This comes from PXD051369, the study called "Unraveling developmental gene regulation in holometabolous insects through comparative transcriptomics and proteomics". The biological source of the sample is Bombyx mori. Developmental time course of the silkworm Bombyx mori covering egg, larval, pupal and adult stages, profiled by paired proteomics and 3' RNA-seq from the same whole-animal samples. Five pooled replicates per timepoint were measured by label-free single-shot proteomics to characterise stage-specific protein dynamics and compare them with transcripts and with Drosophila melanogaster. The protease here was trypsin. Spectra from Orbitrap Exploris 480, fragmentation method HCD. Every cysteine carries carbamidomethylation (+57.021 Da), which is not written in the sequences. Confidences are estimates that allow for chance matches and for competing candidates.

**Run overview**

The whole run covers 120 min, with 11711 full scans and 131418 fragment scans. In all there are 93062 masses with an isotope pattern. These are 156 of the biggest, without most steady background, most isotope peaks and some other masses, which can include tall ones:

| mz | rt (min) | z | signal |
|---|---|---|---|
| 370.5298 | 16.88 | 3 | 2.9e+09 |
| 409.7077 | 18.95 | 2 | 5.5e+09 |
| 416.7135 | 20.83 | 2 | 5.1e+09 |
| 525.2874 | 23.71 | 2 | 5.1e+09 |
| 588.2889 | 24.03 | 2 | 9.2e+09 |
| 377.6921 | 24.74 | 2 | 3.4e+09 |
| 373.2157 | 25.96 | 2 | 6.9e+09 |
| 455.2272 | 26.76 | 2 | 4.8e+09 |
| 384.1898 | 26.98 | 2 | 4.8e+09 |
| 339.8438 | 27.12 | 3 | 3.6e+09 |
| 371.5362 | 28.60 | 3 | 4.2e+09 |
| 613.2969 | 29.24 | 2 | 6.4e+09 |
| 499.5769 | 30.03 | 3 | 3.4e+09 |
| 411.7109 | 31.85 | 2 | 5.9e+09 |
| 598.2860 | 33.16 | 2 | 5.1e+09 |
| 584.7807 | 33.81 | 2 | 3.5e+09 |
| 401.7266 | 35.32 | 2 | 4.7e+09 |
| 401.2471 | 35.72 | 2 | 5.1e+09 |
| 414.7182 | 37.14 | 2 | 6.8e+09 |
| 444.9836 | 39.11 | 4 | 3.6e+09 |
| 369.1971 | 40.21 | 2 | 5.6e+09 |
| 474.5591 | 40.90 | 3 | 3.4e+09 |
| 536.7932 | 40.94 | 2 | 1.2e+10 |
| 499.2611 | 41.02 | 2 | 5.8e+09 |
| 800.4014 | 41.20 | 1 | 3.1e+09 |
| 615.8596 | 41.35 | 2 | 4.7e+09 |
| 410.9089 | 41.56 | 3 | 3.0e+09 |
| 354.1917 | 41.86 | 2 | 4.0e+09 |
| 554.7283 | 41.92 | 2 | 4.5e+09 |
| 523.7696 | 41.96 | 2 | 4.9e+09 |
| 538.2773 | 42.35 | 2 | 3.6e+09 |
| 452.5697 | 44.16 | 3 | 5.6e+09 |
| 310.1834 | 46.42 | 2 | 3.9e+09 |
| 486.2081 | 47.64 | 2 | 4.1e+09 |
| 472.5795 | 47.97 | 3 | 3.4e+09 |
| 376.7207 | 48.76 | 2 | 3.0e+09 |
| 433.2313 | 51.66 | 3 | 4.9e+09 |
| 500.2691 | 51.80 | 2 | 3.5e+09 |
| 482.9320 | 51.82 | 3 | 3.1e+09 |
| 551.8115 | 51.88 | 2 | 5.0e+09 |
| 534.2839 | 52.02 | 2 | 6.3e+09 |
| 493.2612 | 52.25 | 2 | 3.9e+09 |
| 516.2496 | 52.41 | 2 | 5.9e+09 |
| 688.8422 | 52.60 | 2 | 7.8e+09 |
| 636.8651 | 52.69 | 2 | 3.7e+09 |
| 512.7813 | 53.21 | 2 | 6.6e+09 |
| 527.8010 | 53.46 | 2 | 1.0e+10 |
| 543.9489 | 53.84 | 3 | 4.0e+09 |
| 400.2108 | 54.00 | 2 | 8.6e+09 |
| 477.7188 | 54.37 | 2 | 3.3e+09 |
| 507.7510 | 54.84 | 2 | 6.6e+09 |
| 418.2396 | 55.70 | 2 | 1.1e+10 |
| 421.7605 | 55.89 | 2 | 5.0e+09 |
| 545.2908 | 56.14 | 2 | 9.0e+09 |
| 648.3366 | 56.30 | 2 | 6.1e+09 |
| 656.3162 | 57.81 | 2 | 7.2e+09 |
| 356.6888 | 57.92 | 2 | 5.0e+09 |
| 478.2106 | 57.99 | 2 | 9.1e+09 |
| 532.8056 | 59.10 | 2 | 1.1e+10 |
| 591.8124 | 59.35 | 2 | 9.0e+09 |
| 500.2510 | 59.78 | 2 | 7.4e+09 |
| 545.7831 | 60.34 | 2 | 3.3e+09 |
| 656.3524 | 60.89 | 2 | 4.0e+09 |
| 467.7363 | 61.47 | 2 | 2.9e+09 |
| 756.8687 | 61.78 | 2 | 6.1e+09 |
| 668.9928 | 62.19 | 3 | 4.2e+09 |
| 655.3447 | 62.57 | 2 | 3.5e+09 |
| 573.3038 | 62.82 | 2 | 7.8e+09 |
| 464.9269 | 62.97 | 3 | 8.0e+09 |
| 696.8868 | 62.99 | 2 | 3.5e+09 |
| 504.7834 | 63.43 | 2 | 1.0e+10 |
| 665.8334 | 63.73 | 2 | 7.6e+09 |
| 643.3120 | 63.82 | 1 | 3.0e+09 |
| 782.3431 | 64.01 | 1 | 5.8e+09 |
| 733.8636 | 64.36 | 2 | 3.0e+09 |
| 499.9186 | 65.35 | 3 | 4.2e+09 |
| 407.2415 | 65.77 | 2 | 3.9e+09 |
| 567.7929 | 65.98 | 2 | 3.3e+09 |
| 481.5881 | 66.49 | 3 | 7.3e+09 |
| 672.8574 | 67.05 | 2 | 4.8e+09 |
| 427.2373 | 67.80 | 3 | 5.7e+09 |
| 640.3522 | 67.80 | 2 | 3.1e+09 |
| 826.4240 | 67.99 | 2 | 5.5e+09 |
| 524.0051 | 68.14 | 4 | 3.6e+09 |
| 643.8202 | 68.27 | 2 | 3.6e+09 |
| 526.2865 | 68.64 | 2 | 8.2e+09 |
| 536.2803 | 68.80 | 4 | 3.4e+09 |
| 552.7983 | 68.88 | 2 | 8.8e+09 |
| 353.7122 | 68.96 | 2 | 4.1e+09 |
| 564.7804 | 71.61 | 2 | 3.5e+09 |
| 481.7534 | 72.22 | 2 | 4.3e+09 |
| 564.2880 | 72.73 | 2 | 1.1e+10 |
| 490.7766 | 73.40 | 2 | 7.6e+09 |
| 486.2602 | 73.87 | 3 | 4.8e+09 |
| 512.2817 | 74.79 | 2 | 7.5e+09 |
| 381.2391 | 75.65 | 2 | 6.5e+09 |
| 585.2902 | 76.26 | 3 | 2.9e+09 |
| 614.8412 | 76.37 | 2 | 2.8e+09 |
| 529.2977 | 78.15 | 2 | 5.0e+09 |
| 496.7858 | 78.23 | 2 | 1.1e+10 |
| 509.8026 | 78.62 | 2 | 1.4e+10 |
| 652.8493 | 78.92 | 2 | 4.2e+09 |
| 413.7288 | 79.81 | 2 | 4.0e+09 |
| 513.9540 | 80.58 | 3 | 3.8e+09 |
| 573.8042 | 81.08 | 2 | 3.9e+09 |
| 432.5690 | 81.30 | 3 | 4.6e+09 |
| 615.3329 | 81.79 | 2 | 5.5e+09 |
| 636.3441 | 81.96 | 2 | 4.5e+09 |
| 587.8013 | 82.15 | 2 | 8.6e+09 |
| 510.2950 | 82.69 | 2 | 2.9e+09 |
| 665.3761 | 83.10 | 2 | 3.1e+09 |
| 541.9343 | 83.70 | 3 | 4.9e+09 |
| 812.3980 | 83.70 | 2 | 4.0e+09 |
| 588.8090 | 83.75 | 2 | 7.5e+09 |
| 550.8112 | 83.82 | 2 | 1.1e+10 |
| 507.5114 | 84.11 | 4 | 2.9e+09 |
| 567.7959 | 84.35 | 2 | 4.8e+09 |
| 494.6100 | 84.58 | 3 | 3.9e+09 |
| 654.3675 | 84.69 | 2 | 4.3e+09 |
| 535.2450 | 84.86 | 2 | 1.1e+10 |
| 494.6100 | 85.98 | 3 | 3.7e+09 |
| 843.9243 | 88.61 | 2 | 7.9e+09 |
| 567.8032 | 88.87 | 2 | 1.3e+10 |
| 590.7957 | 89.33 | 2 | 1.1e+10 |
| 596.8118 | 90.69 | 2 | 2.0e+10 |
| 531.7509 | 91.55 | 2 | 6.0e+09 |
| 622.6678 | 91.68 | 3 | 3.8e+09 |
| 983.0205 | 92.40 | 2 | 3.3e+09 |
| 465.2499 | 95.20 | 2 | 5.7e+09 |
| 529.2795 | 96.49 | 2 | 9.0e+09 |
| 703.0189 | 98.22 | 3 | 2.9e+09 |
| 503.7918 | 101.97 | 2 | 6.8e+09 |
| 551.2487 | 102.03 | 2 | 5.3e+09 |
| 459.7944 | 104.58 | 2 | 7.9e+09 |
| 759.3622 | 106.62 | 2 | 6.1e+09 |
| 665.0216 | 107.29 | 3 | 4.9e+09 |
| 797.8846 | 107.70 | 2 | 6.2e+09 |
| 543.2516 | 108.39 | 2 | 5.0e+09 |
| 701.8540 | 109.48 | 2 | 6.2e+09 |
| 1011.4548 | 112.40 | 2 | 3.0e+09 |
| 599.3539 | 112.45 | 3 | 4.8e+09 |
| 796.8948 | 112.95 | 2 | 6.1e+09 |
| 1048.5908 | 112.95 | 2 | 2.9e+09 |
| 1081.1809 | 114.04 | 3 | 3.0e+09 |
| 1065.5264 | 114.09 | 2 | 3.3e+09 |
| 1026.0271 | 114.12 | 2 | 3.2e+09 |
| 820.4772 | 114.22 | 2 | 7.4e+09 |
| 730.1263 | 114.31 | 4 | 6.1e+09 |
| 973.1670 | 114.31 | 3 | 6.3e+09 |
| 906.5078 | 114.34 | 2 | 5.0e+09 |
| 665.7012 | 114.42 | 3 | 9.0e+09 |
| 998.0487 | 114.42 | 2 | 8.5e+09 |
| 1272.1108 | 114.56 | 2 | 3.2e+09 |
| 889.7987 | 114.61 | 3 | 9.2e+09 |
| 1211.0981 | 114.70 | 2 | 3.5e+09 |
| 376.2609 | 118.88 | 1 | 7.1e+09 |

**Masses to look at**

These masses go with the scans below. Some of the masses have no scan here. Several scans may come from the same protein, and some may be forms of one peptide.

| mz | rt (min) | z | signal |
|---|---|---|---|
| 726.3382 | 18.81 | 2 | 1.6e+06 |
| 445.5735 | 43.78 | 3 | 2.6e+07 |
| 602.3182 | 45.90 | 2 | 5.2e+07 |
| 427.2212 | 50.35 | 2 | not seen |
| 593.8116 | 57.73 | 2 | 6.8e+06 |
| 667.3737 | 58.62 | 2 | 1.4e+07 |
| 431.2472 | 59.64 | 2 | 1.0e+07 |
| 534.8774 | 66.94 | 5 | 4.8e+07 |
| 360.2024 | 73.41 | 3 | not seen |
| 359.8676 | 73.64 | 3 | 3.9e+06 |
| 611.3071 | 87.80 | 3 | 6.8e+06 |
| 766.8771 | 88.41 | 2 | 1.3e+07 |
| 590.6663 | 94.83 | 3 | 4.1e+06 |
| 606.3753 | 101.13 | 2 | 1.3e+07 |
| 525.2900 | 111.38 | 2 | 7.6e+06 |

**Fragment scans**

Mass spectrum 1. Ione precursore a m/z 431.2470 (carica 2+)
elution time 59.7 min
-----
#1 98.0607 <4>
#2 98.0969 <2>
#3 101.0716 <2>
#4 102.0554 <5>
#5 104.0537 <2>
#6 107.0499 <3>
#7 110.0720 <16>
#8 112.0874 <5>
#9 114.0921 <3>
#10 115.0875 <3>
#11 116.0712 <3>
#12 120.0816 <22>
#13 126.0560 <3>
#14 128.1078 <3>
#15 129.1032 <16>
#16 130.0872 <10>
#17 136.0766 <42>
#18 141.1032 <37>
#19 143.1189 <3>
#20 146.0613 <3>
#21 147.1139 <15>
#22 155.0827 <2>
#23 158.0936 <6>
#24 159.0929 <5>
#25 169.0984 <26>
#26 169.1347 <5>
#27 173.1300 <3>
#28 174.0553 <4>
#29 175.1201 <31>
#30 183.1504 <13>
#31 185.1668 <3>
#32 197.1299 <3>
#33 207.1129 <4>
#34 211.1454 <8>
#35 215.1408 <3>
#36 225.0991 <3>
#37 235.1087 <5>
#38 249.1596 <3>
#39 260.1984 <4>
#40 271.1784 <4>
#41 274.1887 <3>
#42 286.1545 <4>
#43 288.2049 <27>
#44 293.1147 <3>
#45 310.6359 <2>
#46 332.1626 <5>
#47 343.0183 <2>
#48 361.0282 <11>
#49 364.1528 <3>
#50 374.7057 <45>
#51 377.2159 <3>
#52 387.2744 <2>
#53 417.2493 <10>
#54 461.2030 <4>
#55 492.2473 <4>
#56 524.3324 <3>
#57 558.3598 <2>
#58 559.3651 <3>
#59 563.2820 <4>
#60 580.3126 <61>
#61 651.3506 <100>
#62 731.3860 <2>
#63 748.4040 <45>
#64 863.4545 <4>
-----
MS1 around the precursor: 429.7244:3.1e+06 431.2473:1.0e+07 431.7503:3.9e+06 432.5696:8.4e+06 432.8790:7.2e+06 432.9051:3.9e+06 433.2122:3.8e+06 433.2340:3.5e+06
Possible identities:
1. LPAYELR (prob. 99%)
What each peak is: imm E 102.0554, imm R-NH3 112.0874, imm Y 136.0766, internal PA-CO 141.1032, y1-NH3 158.0936, internal PA 169.0984, y1 175.1201, a2 183.1504, internal AY-CO 207.1129, b2 211.1454, internal AY 235.1087, y2-NH3 271.1784, y2 288.2049, internal YE 293.1147, internal PAY 332.1626, internal AYE 364.1528, y6²⁺ 374.7057, y3 417.2493, internal PAYE 461.2030, y4-NH3 563.2820, y4 580.3126, y5 651.3506, y6 748.4040

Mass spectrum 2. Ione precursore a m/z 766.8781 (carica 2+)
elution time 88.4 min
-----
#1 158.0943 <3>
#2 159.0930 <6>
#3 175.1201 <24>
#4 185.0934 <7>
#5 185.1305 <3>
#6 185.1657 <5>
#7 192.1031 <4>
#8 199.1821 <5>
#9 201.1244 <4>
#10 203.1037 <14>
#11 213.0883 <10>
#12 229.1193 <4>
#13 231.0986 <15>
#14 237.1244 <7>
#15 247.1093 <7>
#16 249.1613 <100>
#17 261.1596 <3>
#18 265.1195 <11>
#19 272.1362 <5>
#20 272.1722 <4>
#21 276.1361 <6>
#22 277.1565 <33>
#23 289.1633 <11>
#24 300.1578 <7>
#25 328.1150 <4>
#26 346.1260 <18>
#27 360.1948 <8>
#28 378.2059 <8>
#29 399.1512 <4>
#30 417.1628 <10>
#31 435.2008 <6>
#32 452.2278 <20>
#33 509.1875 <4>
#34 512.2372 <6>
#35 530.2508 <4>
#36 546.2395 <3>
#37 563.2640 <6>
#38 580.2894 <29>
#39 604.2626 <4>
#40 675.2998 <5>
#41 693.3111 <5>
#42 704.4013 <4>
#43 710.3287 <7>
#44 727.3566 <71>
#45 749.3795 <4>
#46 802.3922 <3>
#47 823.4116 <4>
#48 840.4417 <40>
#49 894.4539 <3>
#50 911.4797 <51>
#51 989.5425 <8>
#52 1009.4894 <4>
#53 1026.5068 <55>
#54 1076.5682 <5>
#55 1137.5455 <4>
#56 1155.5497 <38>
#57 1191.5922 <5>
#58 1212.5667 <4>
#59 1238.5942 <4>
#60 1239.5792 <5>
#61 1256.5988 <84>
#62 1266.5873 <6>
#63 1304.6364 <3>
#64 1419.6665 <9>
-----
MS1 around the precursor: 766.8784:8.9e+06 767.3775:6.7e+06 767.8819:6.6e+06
Possible identities:
1. LYTEDALFQYNR (prob. 99%)
What each peak is: y1-NH3 158.0943, y1 175.1201, internal AL 185.1305, internal TE-CO 203.1037, internal TE-H2O 213.0883, internal TE 231.0986, internal YT-CO 237.1244, internal YT-H2O 247.1093, a2 249.1613, internal LF 261.1596, internal YT 265.1195, y2-NH3 272.1362, internal FQ 276.1361, b2 277.1565, y2 289.1633, internal DAL 300.1578, internal TED-H2O 328.1150, internal TED 346.1260, b3-H2O 360.1948, b3 378.2059, internal TEDA 417.1628, y3-NH3 435.2008, y3 452.2278, internal YTED 509.1875, y4-NH3 563.2640, y4 580.2894, b5-H2O 604.2626, b6-H2O 675.2998, b6 693.3111, y11²⁺ 710.3287, y5 727.3566, y6-NH3 823.4116, y6 840.4417, y7-NH3 894.4539, y7 911.4797, y8-NH3 1009.4894, y8 1026.5068, y9-H2O 1137.5455, y9 1155.5497, y10-H2O 1238.5942, y10-NH3 1239.5792, y10 1256.5988, y11 1419.6665

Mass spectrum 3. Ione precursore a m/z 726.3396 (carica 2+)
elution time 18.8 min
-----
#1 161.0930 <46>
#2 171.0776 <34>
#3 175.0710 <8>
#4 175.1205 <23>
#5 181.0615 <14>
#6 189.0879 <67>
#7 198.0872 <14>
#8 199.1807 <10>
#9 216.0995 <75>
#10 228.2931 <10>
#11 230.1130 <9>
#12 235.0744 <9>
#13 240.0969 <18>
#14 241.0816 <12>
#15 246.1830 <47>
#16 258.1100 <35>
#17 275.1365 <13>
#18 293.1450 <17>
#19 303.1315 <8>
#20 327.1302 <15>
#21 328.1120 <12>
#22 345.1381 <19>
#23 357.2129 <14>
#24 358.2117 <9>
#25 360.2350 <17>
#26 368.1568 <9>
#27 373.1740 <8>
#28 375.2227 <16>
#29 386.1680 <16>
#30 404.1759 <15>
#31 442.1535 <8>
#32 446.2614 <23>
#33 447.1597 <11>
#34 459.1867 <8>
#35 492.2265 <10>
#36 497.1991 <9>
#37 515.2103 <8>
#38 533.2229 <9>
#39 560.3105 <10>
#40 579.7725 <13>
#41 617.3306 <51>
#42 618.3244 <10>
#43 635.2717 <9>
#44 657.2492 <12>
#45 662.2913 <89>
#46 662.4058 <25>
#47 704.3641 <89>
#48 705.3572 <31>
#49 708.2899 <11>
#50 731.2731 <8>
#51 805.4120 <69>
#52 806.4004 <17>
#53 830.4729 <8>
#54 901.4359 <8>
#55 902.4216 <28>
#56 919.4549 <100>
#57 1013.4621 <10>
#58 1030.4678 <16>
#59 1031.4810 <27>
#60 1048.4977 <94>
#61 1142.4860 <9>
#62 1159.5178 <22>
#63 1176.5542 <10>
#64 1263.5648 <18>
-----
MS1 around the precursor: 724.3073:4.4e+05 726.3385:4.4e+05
Possible identities:
1. TSSQENTSGNAEVK (prob. 99%)
What each peak is: a2 161.0930, b2-H2O 171.0776, internal SS 175.0710, b2 189.0879, internal SQ-H2O 198.0872, internal SQ 216.0995, y2 246.1830, b3-H2O 258.1100, internal SSQ 303.1315, y3-H2O 357.2129, y3 375.2227, b4-H2O 386.1680, b4 404.1759, y4 446.2614, internal SQEN 459.1867, b5-H2O 515.2103, b5 533.2229, y5 560.3105, y11-H2O²⁺ 579.7725, y6 617.3306, y7 704.3641, y8 805.4120, y9-H2O 901.4359, y9-NH3 902.4216, y9 919.4549, y10-NH3 1031.4810, y10 1048.4977, y11-NH3 1159.5178, y11 1176.5542

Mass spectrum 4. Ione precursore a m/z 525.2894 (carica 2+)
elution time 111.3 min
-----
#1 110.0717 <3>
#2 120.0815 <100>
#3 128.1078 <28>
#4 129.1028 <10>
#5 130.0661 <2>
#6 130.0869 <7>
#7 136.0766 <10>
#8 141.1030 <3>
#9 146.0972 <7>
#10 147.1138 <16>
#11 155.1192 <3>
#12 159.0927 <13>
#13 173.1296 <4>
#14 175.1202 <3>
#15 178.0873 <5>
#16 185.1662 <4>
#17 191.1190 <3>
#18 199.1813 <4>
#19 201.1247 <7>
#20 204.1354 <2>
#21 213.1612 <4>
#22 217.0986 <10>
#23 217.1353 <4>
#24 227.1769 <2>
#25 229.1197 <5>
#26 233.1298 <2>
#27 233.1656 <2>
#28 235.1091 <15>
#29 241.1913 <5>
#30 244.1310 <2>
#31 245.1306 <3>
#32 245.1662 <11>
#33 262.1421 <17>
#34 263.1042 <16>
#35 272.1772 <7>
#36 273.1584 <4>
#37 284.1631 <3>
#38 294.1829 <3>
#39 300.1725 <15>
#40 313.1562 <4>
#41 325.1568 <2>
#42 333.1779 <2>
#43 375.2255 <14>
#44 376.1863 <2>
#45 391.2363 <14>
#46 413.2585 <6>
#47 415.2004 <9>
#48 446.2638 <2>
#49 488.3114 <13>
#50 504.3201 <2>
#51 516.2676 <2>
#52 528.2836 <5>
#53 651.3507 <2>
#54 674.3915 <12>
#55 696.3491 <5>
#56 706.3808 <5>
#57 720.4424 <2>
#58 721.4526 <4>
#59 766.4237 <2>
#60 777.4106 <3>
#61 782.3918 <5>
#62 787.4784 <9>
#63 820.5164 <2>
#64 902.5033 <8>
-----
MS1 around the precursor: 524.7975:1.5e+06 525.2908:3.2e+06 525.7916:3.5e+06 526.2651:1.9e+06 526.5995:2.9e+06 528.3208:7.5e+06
Possible identities:
1. FDLWLIDK (prob. 99%)
What each peak is: imm F 120.0815, y1-H2O 129.1028, y1-NH3 130.0869, y1 147.1138, imm W 159.0927, internal LI-CO 199.1813, internal DL-CO 201.1247, internal LI 227.1769, internal DL 229.1197, a2 235.1091, y2-H2O 244.1310, y2 262.1421, b2 263.1042, internal LW-CO 272.1772, internal LW 300.1725, y3 375.2255, b3 376.1863, internal LWL 413.2585, internal DLW 415.2004, y4 488.3114, internal DLWL 528.2836, y5 674.3915, y6 787.4784, y7 902.5033

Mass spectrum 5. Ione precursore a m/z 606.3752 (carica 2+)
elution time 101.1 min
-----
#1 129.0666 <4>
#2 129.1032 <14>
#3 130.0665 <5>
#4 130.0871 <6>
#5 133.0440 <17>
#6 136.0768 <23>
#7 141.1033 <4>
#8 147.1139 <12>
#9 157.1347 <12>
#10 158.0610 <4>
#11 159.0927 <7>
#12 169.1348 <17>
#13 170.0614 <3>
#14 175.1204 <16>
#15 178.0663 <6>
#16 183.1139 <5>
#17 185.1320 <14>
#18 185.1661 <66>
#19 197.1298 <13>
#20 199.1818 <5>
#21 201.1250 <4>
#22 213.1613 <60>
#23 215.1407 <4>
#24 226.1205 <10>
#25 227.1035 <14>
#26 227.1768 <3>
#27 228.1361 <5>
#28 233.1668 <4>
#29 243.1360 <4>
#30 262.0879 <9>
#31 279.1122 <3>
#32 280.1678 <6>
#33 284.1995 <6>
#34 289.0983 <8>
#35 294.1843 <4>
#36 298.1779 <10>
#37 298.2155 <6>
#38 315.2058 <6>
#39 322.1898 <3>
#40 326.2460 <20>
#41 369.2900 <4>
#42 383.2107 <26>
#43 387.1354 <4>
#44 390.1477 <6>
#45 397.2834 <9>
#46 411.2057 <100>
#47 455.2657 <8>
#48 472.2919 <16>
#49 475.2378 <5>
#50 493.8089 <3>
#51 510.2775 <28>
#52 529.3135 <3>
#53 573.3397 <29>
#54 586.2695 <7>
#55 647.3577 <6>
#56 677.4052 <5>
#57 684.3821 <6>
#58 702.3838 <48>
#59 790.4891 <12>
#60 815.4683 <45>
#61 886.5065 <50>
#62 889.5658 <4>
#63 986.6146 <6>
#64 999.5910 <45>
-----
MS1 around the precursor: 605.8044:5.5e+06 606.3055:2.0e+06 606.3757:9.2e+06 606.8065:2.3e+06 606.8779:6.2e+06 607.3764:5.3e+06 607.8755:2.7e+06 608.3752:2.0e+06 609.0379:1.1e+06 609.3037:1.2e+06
Possible identities:
1. LVLAIETPSLR (prob. 99%)
What each peak is: y1 175.1204, internal SL-H2O 183.1139, a2 185.1661, internal SL 201.1250, b2 213.1613, internal IE-CO 215.1407, internal IE 243.1360, internal PSL-H2O 280.1678, internal VLA 284.1995, internal PSL 298.1779, internal LAI 298.2155, b3 326.2460, a4 369.2900, b4 397.2834, y4-NH3 455.2657, y4 472.2919, y5 573.3397, y6 702.3838, y7 815.4683, y8 886.5065, y9 999.5910

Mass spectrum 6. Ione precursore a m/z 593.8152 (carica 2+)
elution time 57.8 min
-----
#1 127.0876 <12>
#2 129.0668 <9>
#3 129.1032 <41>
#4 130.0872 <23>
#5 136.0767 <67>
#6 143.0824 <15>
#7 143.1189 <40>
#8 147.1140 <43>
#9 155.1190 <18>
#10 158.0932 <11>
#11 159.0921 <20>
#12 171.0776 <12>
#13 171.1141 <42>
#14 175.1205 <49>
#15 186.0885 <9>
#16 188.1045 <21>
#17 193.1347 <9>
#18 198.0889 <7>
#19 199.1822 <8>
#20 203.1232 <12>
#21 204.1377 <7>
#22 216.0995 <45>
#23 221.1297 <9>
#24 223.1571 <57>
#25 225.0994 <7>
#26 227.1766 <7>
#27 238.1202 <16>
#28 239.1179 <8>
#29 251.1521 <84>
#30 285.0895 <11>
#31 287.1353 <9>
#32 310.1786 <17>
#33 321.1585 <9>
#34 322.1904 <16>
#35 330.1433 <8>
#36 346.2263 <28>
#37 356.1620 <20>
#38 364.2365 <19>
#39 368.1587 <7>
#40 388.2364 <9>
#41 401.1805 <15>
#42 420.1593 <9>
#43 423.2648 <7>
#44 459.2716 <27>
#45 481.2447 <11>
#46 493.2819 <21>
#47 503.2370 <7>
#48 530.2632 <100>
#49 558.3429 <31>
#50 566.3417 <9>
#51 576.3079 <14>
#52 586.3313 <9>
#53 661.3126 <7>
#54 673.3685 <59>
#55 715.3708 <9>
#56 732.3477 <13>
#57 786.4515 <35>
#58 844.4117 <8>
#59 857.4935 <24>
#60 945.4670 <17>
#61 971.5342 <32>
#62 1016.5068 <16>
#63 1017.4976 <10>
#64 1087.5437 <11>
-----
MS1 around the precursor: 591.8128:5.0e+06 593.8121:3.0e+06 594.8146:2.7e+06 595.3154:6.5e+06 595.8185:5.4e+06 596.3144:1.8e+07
Possible identities:
1. NTNALDVAAAAR (prob. 99%)
What each peak is: y1-NH3 158.0932, y1 175.1205, a2 188.1045, b2-H2O 198.0889, b2 216.0995, internal TNA 287.1353, b3 330.1433, y4 388.2364, b4 401.1805, y5 459.2716, y6 558.3429, y7 673.3685, y8 786.4515, y9 857.4935, y10 971.5342

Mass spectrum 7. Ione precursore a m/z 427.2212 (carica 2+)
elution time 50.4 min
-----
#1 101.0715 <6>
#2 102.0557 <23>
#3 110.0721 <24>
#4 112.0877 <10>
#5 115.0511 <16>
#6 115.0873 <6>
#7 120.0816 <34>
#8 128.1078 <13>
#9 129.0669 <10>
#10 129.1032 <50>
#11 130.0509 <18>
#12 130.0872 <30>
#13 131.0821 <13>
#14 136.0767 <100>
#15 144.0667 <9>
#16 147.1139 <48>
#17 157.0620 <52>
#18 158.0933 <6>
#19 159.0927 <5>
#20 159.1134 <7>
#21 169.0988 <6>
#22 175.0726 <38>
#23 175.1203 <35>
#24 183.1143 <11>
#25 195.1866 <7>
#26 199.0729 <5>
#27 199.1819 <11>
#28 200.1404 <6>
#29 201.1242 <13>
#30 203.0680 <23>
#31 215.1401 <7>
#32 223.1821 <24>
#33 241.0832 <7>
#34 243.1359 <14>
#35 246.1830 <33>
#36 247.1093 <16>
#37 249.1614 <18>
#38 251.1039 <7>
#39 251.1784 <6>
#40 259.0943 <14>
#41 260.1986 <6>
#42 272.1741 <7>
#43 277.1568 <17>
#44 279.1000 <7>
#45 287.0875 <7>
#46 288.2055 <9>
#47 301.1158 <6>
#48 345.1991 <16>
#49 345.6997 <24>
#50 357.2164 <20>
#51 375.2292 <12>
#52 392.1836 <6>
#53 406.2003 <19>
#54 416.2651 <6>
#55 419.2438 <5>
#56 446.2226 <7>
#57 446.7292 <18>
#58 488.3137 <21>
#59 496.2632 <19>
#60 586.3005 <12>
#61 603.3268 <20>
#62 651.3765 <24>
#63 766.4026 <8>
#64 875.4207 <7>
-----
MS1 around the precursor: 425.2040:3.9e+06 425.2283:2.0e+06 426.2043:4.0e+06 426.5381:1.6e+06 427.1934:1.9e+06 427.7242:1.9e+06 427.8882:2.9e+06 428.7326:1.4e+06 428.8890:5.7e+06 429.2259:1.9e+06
Possible identities:
1. SDYLEVK (prob. 99%)
What each peak is: imm E 102.0557, y1-H2O 129.1032, y1-NH3 130.0872, imm Y 136.0767, y1 147.1139, a2 175.0726, b2 203.0680, y2 246.1830, y3-H2O 357.2164, y3 375.2292, internal DYL 392.1836, internal YLE 406.2003, y4 488.3137, y5 651.3765, y6 766.4026

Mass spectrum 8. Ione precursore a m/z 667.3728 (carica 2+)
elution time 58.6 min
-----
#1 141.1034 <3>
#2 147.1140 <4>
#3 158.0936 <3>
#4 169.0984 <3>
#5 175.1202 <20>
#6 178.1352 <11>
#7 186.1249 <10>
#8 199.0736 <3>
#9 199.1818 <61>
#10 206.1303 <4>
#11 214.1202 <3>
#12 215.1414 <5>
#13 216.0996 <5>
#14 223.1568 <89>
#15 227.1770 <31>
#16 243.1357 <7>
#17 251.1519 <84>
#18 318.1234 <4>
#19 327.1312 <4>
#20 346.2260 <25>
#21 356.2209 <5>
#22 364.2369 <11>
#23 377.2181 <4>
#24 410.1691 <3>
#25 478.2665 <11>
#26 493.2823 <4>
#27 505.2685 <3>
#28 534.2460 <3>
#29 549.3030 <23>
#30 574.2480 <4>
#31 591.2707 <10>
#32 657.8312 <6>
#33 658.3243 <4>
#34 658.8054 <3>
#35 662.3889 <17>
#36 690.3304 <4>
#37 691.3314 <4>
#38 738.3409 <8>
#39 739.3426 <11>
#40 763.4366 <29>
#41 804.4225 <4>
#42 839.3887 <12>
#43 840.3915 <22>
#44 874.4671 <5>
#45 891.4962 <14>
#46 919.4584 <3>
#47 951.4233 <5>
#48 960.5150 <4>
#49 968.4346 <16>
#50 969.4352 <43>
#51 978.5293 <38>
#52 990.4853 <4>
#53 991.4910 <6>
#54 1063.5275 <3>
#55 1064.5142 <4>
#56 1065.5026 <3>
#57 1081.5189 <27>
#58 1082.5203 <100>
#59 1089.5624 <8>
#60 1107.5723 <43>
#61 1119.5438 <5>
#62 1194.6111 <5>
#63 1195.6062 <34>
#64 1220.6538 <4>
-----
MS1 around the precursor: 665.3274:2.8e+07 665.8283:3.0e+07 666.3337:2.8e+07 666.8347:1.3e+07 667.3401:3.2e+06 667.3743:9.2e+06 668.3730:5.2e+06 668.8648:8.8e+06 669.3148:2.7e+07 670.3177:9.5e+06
Possible identities:
1. LLESQTLATTTR (prob. 99%)
What each peak is: y1-NH3 158.0936, y1 175.1202, a2 199.1818, b2 227.1770, b3 356.2209, y3 377.2181, y4 478.2665, y5 549.3030, y6 662.3889, y7 763.4366, y8-NH3 874.4671, y8 891.4962, y9-H2O 960.5150, y9 978.5293, y10-H2O 1089.5624, y10 1107.5723, y11 1220.6538
Likely also present: HLIETFGGAACR, charge 2, m/z 666.33; its peaks: b2 251.1519, b3 364.2369, b4 493.2823, y5 534.2460, y6 591.2707, y7 738.3409, y8 839.3887, y9 968.4346, y10 1081.5189

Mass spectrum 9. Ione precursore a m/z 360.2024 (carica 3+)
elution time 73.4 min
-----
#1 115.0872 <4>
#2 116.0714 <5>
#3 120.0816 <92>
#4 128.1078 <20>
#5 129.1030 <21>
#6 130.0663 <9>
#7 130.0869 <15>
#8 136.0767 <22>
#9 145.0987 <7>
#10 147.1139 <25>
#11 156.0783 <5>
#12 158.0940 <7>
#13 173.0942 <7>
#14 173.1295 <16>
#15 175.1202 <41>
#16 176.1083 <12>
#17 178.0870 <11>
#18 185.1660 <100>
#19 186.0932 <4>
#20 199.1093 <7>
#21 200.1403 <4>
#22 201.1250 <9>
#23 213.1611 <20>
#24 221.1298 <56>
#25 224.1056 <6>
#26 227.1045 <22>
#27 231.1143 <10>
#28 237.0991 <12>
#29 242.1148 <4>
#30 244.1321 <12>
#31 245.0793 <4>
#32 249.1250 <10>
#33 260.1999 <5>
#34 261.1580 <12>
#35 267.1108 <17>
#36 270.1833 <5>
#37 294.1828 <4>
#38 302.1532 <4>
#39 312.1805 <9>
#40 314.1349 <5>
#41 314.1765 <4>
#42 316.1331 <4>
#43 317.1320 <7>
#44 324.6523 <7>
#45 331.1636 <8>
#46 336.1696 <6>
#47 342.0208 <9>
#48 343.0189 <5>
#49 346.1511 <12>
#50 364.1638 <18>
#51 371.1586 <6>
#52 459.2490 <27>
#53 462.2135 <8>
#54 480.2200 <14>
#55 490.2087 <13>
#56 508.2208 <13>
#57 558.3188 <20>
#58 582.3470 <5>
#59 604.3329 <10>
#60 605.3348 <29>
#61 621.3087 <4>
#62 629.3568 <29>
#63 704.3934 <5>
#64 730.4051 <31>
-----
Possible identities:
1. VTFTAVFHR at M+1 (prob. 99%)
What each peak is: imm F 120.0816, y1-NH3 158.0940, a2 173.1295, y1 175.1202, b2 201.1250, y2 312.1805, y3 459.2490, y4 558.3188, y5 629.3568, y6 730.4051

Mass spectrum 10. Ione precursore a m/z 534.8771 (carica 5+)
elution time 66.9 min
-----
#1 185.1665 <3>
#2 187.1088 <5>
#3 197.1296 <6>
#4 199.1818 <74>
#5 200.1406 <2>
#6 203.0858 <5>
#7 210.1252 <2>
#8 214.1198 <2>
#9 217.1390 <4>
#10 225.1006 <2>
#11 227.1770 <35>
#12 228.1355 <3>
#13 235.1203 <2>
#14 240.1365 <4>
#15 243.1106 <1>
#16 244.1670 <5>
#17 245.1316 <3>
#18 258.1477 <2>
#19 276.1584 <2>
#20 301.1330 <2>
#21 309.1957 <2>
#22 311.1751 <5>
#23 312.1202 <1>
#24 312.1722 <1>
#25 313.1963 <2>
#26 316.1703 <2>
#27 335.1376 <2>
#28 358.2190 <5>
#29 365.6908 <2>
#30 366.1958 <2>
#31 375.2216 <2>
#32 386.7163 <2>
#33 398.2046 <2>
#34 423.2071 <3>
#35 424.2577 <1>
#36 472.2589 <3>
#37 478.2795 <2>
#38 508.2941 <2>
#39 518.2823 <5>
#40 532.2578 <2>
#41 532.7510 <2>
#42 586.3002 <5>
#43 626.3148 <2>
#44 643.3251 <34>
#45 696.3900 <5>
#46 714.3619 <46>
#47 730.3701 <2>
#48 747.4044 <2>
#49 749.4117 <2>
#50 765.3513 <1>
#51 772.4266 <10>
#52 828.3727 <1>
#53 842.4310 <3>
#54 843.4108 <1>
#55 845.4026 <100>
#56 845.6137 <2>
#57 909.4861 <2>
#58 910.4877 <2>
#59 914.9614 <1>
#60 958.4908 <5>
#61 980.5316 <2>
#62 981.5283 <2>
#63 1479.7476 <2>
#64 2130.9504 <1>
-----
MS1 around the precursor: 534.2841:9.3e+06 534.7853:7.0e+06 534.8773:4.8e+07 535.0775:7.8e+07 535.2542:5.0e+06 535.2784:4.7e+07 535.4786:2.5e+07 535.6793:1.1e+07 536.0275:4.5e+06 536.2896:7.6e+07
Possible identities: no confident match

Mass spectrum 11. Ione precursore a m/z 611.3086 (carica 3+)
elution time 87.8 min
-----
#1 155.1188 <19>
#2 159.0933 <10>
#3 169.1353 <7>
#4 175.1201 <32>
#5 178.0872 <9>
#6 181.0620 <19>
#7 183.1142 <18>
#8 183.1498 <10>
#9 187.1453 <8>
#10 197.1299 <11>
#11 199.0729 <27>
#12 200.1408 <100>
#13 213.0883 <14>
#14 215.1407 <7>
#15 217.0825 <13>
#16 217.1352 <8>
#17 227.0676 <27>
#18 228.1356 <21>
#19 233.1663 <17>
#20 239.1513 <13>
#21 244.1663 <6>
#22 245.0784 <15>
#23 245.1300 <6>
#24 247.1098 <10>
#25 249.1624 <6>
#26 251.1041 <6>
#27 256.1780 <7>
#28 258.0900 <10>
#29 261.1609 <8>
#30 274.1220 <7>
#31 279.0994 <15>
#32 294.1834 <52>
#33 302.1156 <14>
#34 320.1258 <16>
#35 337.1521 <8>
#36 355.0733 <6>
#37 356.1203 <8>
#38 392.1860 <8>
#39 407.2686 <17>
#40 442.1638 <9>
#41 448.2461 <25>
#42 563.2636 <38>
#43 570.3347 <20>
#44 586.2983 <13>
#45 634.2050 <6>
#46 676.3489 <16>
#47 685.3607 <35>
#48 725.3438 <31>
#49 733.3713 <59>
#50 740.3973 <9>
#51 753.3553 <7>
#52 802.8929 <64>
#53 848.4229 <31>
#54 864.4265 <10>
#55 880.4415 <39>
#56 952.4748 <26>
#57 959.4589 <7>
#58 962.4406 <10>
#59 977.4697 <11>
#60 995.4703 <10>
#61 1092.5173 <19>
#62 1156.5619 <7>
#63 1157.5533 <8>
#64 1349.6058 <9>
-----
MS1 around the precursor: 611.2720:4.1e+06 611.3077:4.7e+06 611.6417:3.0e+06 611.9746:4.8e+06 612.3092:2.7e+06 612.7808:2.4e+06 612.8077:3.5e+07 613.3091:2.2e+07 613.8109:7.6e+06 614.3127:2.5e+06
Possible identities:
1. NIVRPCPN[Deamidated]FGLDCIR (prob. 99%)
What each peak is: y1 175.1201, a2 200.1408, internal PN[Deamidated] 213.0883, b2 228.1356, internal VR 256.1780, internal PC 258.0900, internal CI 274.1220, internal N[Deamidated]FG 320.1258, y4 563.2636, y5 676.3489, y6 733.3713, b6 740.3973, y12²⁺ 753.3553, y13²⁺ 802.8929, y7 880.4415, b8 952.4748, y8 995.4703, y9 1092.5173, b10 1156.5619, y11 1349.6058

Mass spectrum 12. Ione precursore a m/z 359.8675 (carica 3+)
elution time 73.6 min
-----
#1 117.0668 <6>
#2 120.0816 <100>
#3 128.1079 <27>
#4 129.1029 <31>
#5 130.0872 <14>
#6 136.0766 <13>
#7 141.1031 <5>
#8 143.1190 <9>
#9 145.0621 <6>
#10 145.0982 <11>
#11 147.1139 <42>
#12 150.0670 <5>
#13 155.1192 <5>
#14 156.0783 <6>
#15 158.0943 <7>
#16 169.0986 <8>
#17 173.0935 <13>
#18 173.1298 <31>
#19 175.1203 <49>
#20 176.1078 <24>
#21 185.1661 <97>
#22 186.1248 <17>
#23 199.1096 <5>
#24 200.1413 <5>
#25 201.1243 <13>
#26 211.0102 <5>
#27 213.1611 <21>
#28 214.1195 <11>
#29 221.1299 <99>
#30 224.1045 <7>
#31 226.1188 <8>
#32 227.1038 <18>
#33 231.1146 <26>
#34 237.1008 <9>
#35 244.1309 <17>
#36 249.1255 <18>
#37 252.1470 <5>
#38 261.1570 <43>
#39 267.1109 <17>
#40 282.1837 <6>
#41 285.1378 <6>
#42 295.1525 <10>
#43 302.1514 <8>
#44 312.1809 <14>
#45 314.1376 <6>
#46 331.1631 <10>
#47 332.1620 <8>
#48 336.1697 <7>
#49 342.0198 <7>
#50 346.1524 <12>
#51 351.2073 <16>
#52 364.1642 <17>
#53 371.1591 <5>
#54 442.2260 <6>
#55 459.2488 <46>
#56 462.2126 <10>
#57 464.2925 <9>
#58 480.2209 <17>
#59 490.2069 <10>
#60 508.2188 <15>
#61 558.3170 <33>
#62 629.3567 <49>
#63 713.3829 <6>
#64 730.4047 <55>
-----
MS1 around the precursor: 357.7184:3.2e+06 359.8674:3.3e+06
Possible identities:
1. VTFTAVFHR (prob. 99%)
What each peak is: imm F 120.0816, y1-NH3 158.0943, a2 173.1298, y1 175.1203, b2 201.1243, y2-NH3 295.1525, y2 312.1809, y3-NH3 442.2260, y3 459.2488, y4 558.3170, y5 629.3567, y6-NH3 713.3829, y6 730.4047

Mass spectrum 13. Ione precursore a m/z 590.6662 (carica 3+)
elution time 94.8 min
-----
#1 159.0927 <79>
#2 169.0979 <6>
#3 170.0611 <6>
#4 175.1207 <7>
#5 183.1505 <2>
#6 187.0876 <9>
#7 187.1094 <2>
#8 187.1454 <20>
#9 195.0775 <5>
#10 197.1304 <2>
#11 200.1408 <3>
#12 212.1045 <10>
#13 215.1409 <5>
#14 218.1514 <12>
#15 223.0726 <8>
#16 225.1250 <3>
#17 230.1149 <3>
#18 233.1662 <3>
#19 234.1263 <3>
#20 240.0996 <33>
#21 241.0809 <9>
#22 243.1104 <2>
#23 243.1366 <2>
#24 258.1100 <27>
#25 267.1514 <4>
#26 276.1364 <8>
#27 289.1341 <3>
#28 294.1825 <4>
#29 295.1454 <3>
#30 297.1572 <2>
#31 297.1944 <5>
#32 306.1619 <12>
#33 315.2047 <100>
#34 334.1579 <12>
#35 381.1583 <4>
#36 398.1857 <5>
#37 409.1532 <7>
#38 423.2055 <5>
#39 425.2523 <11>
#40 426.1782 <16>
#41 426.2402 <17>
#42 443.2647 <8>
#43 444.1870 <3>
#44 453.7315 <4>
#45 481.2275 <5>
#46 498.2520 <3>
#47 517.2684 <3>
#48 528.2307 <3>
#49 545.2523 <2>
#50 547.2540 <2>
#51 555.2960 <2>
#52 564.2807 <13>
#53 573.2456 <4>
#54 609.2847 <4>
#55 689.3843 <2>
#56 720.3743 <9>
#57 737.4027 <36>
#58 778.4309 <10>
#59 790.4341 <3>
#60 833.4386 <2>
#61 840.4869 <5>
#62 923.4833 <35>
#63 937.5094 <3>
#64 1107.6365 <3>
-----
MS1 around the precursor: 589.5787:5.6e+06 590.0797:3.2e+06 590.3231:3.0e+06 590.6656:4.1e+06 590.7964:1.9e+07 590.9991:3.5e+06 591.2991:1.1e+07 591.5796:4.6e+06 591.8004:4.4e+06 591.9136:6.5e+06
Possible identities:
1. TICVRPLPIGVPYER (prob. 90%)
What each peak is: y1 175.1207, a2 187.1454, b2-H2O 197.1304, b2 215.1409, y4-NH3 547.2540, y4 564.2807, y6 720.3743, y13²⁺ 778.4309, b7 840.4869, b10 1107.6365

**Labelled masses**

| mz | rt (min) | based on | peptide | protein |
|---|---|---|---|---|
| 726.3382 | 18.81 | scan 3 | TSSQENTSGNAEVK | E3 ubiquitin-protein ligase (A0A8R2LUB2) |
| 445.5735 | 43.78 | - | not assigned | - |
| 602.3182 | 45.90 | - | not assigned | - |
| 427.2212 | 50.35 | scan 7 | SDYLEVK | Fibrohexamerin-like (A0A8R2R443) |
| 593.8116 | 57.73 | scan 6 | NTNALDVAAAAR | Coiled-coil domain-containing protein 43 (A0A8R2AQ32) |
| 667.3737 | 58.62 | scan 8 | LLESQTLATTTR | Coiled-coil domain-containing protein 43 (A0A8R2AQ32) |
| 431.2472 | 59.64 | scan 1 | LPAYELR | E3 ubiquitin-protein ligase (A0A8R2LUB2) |
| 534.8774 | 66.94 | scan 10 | not assigned | - |
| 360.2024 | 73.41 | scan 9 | VTFTAVFHR at M+1 | Fibrohexamerin-like (A0A8R2R443) |
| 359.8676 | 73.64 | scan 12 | VTFTAVFHR | Fibrohexamerin-like (A0A8R2R443) |
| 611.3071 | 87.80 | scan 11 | NIVRPCPN[Deamidated]FGLDCIR | Fibrohexamerin-like (A0A8R2R443) |
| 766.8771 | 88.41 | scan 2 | LYTEDALFQYNR | Fibrohexamerin-like (A0A8R2R443) |
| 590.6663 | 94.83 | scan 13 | TICVRPLPIGVPYER | Trehalose-6-phosphate synthase (A0A8R2AHW0) |
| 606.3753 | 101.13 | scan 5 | LVLAIETPSLR | Fibrohexamerin-like (A0A8R2R443) |
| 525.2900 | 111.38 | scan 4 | FDLWLIDK | Coiled-coil domain-containing protein 43 (A0A8R2AQ32) |

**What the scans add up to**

- Scans 1 and 3: 2 peptides of E3 ubiquitin-protein ligase (A0A8R2LUB2). These scans cover residues 124-137 and 521-527 of its 856 residues.
- Scans 2, 5, 7, 9, 11 and 12: 5 peptides of Fibrohexamerin-like (A0A8R2R443). These scans cover residues 34-48, 110-132, 141-147 and 151-159 of its 235 residues.
- Scans 4, 6 and 8: 3 peptides of Coiled-coil domain-containing protein 43 (A0A8R2AQ32). These scans cover residues 6-13, 91-102 and 144-155 of its 199 residues.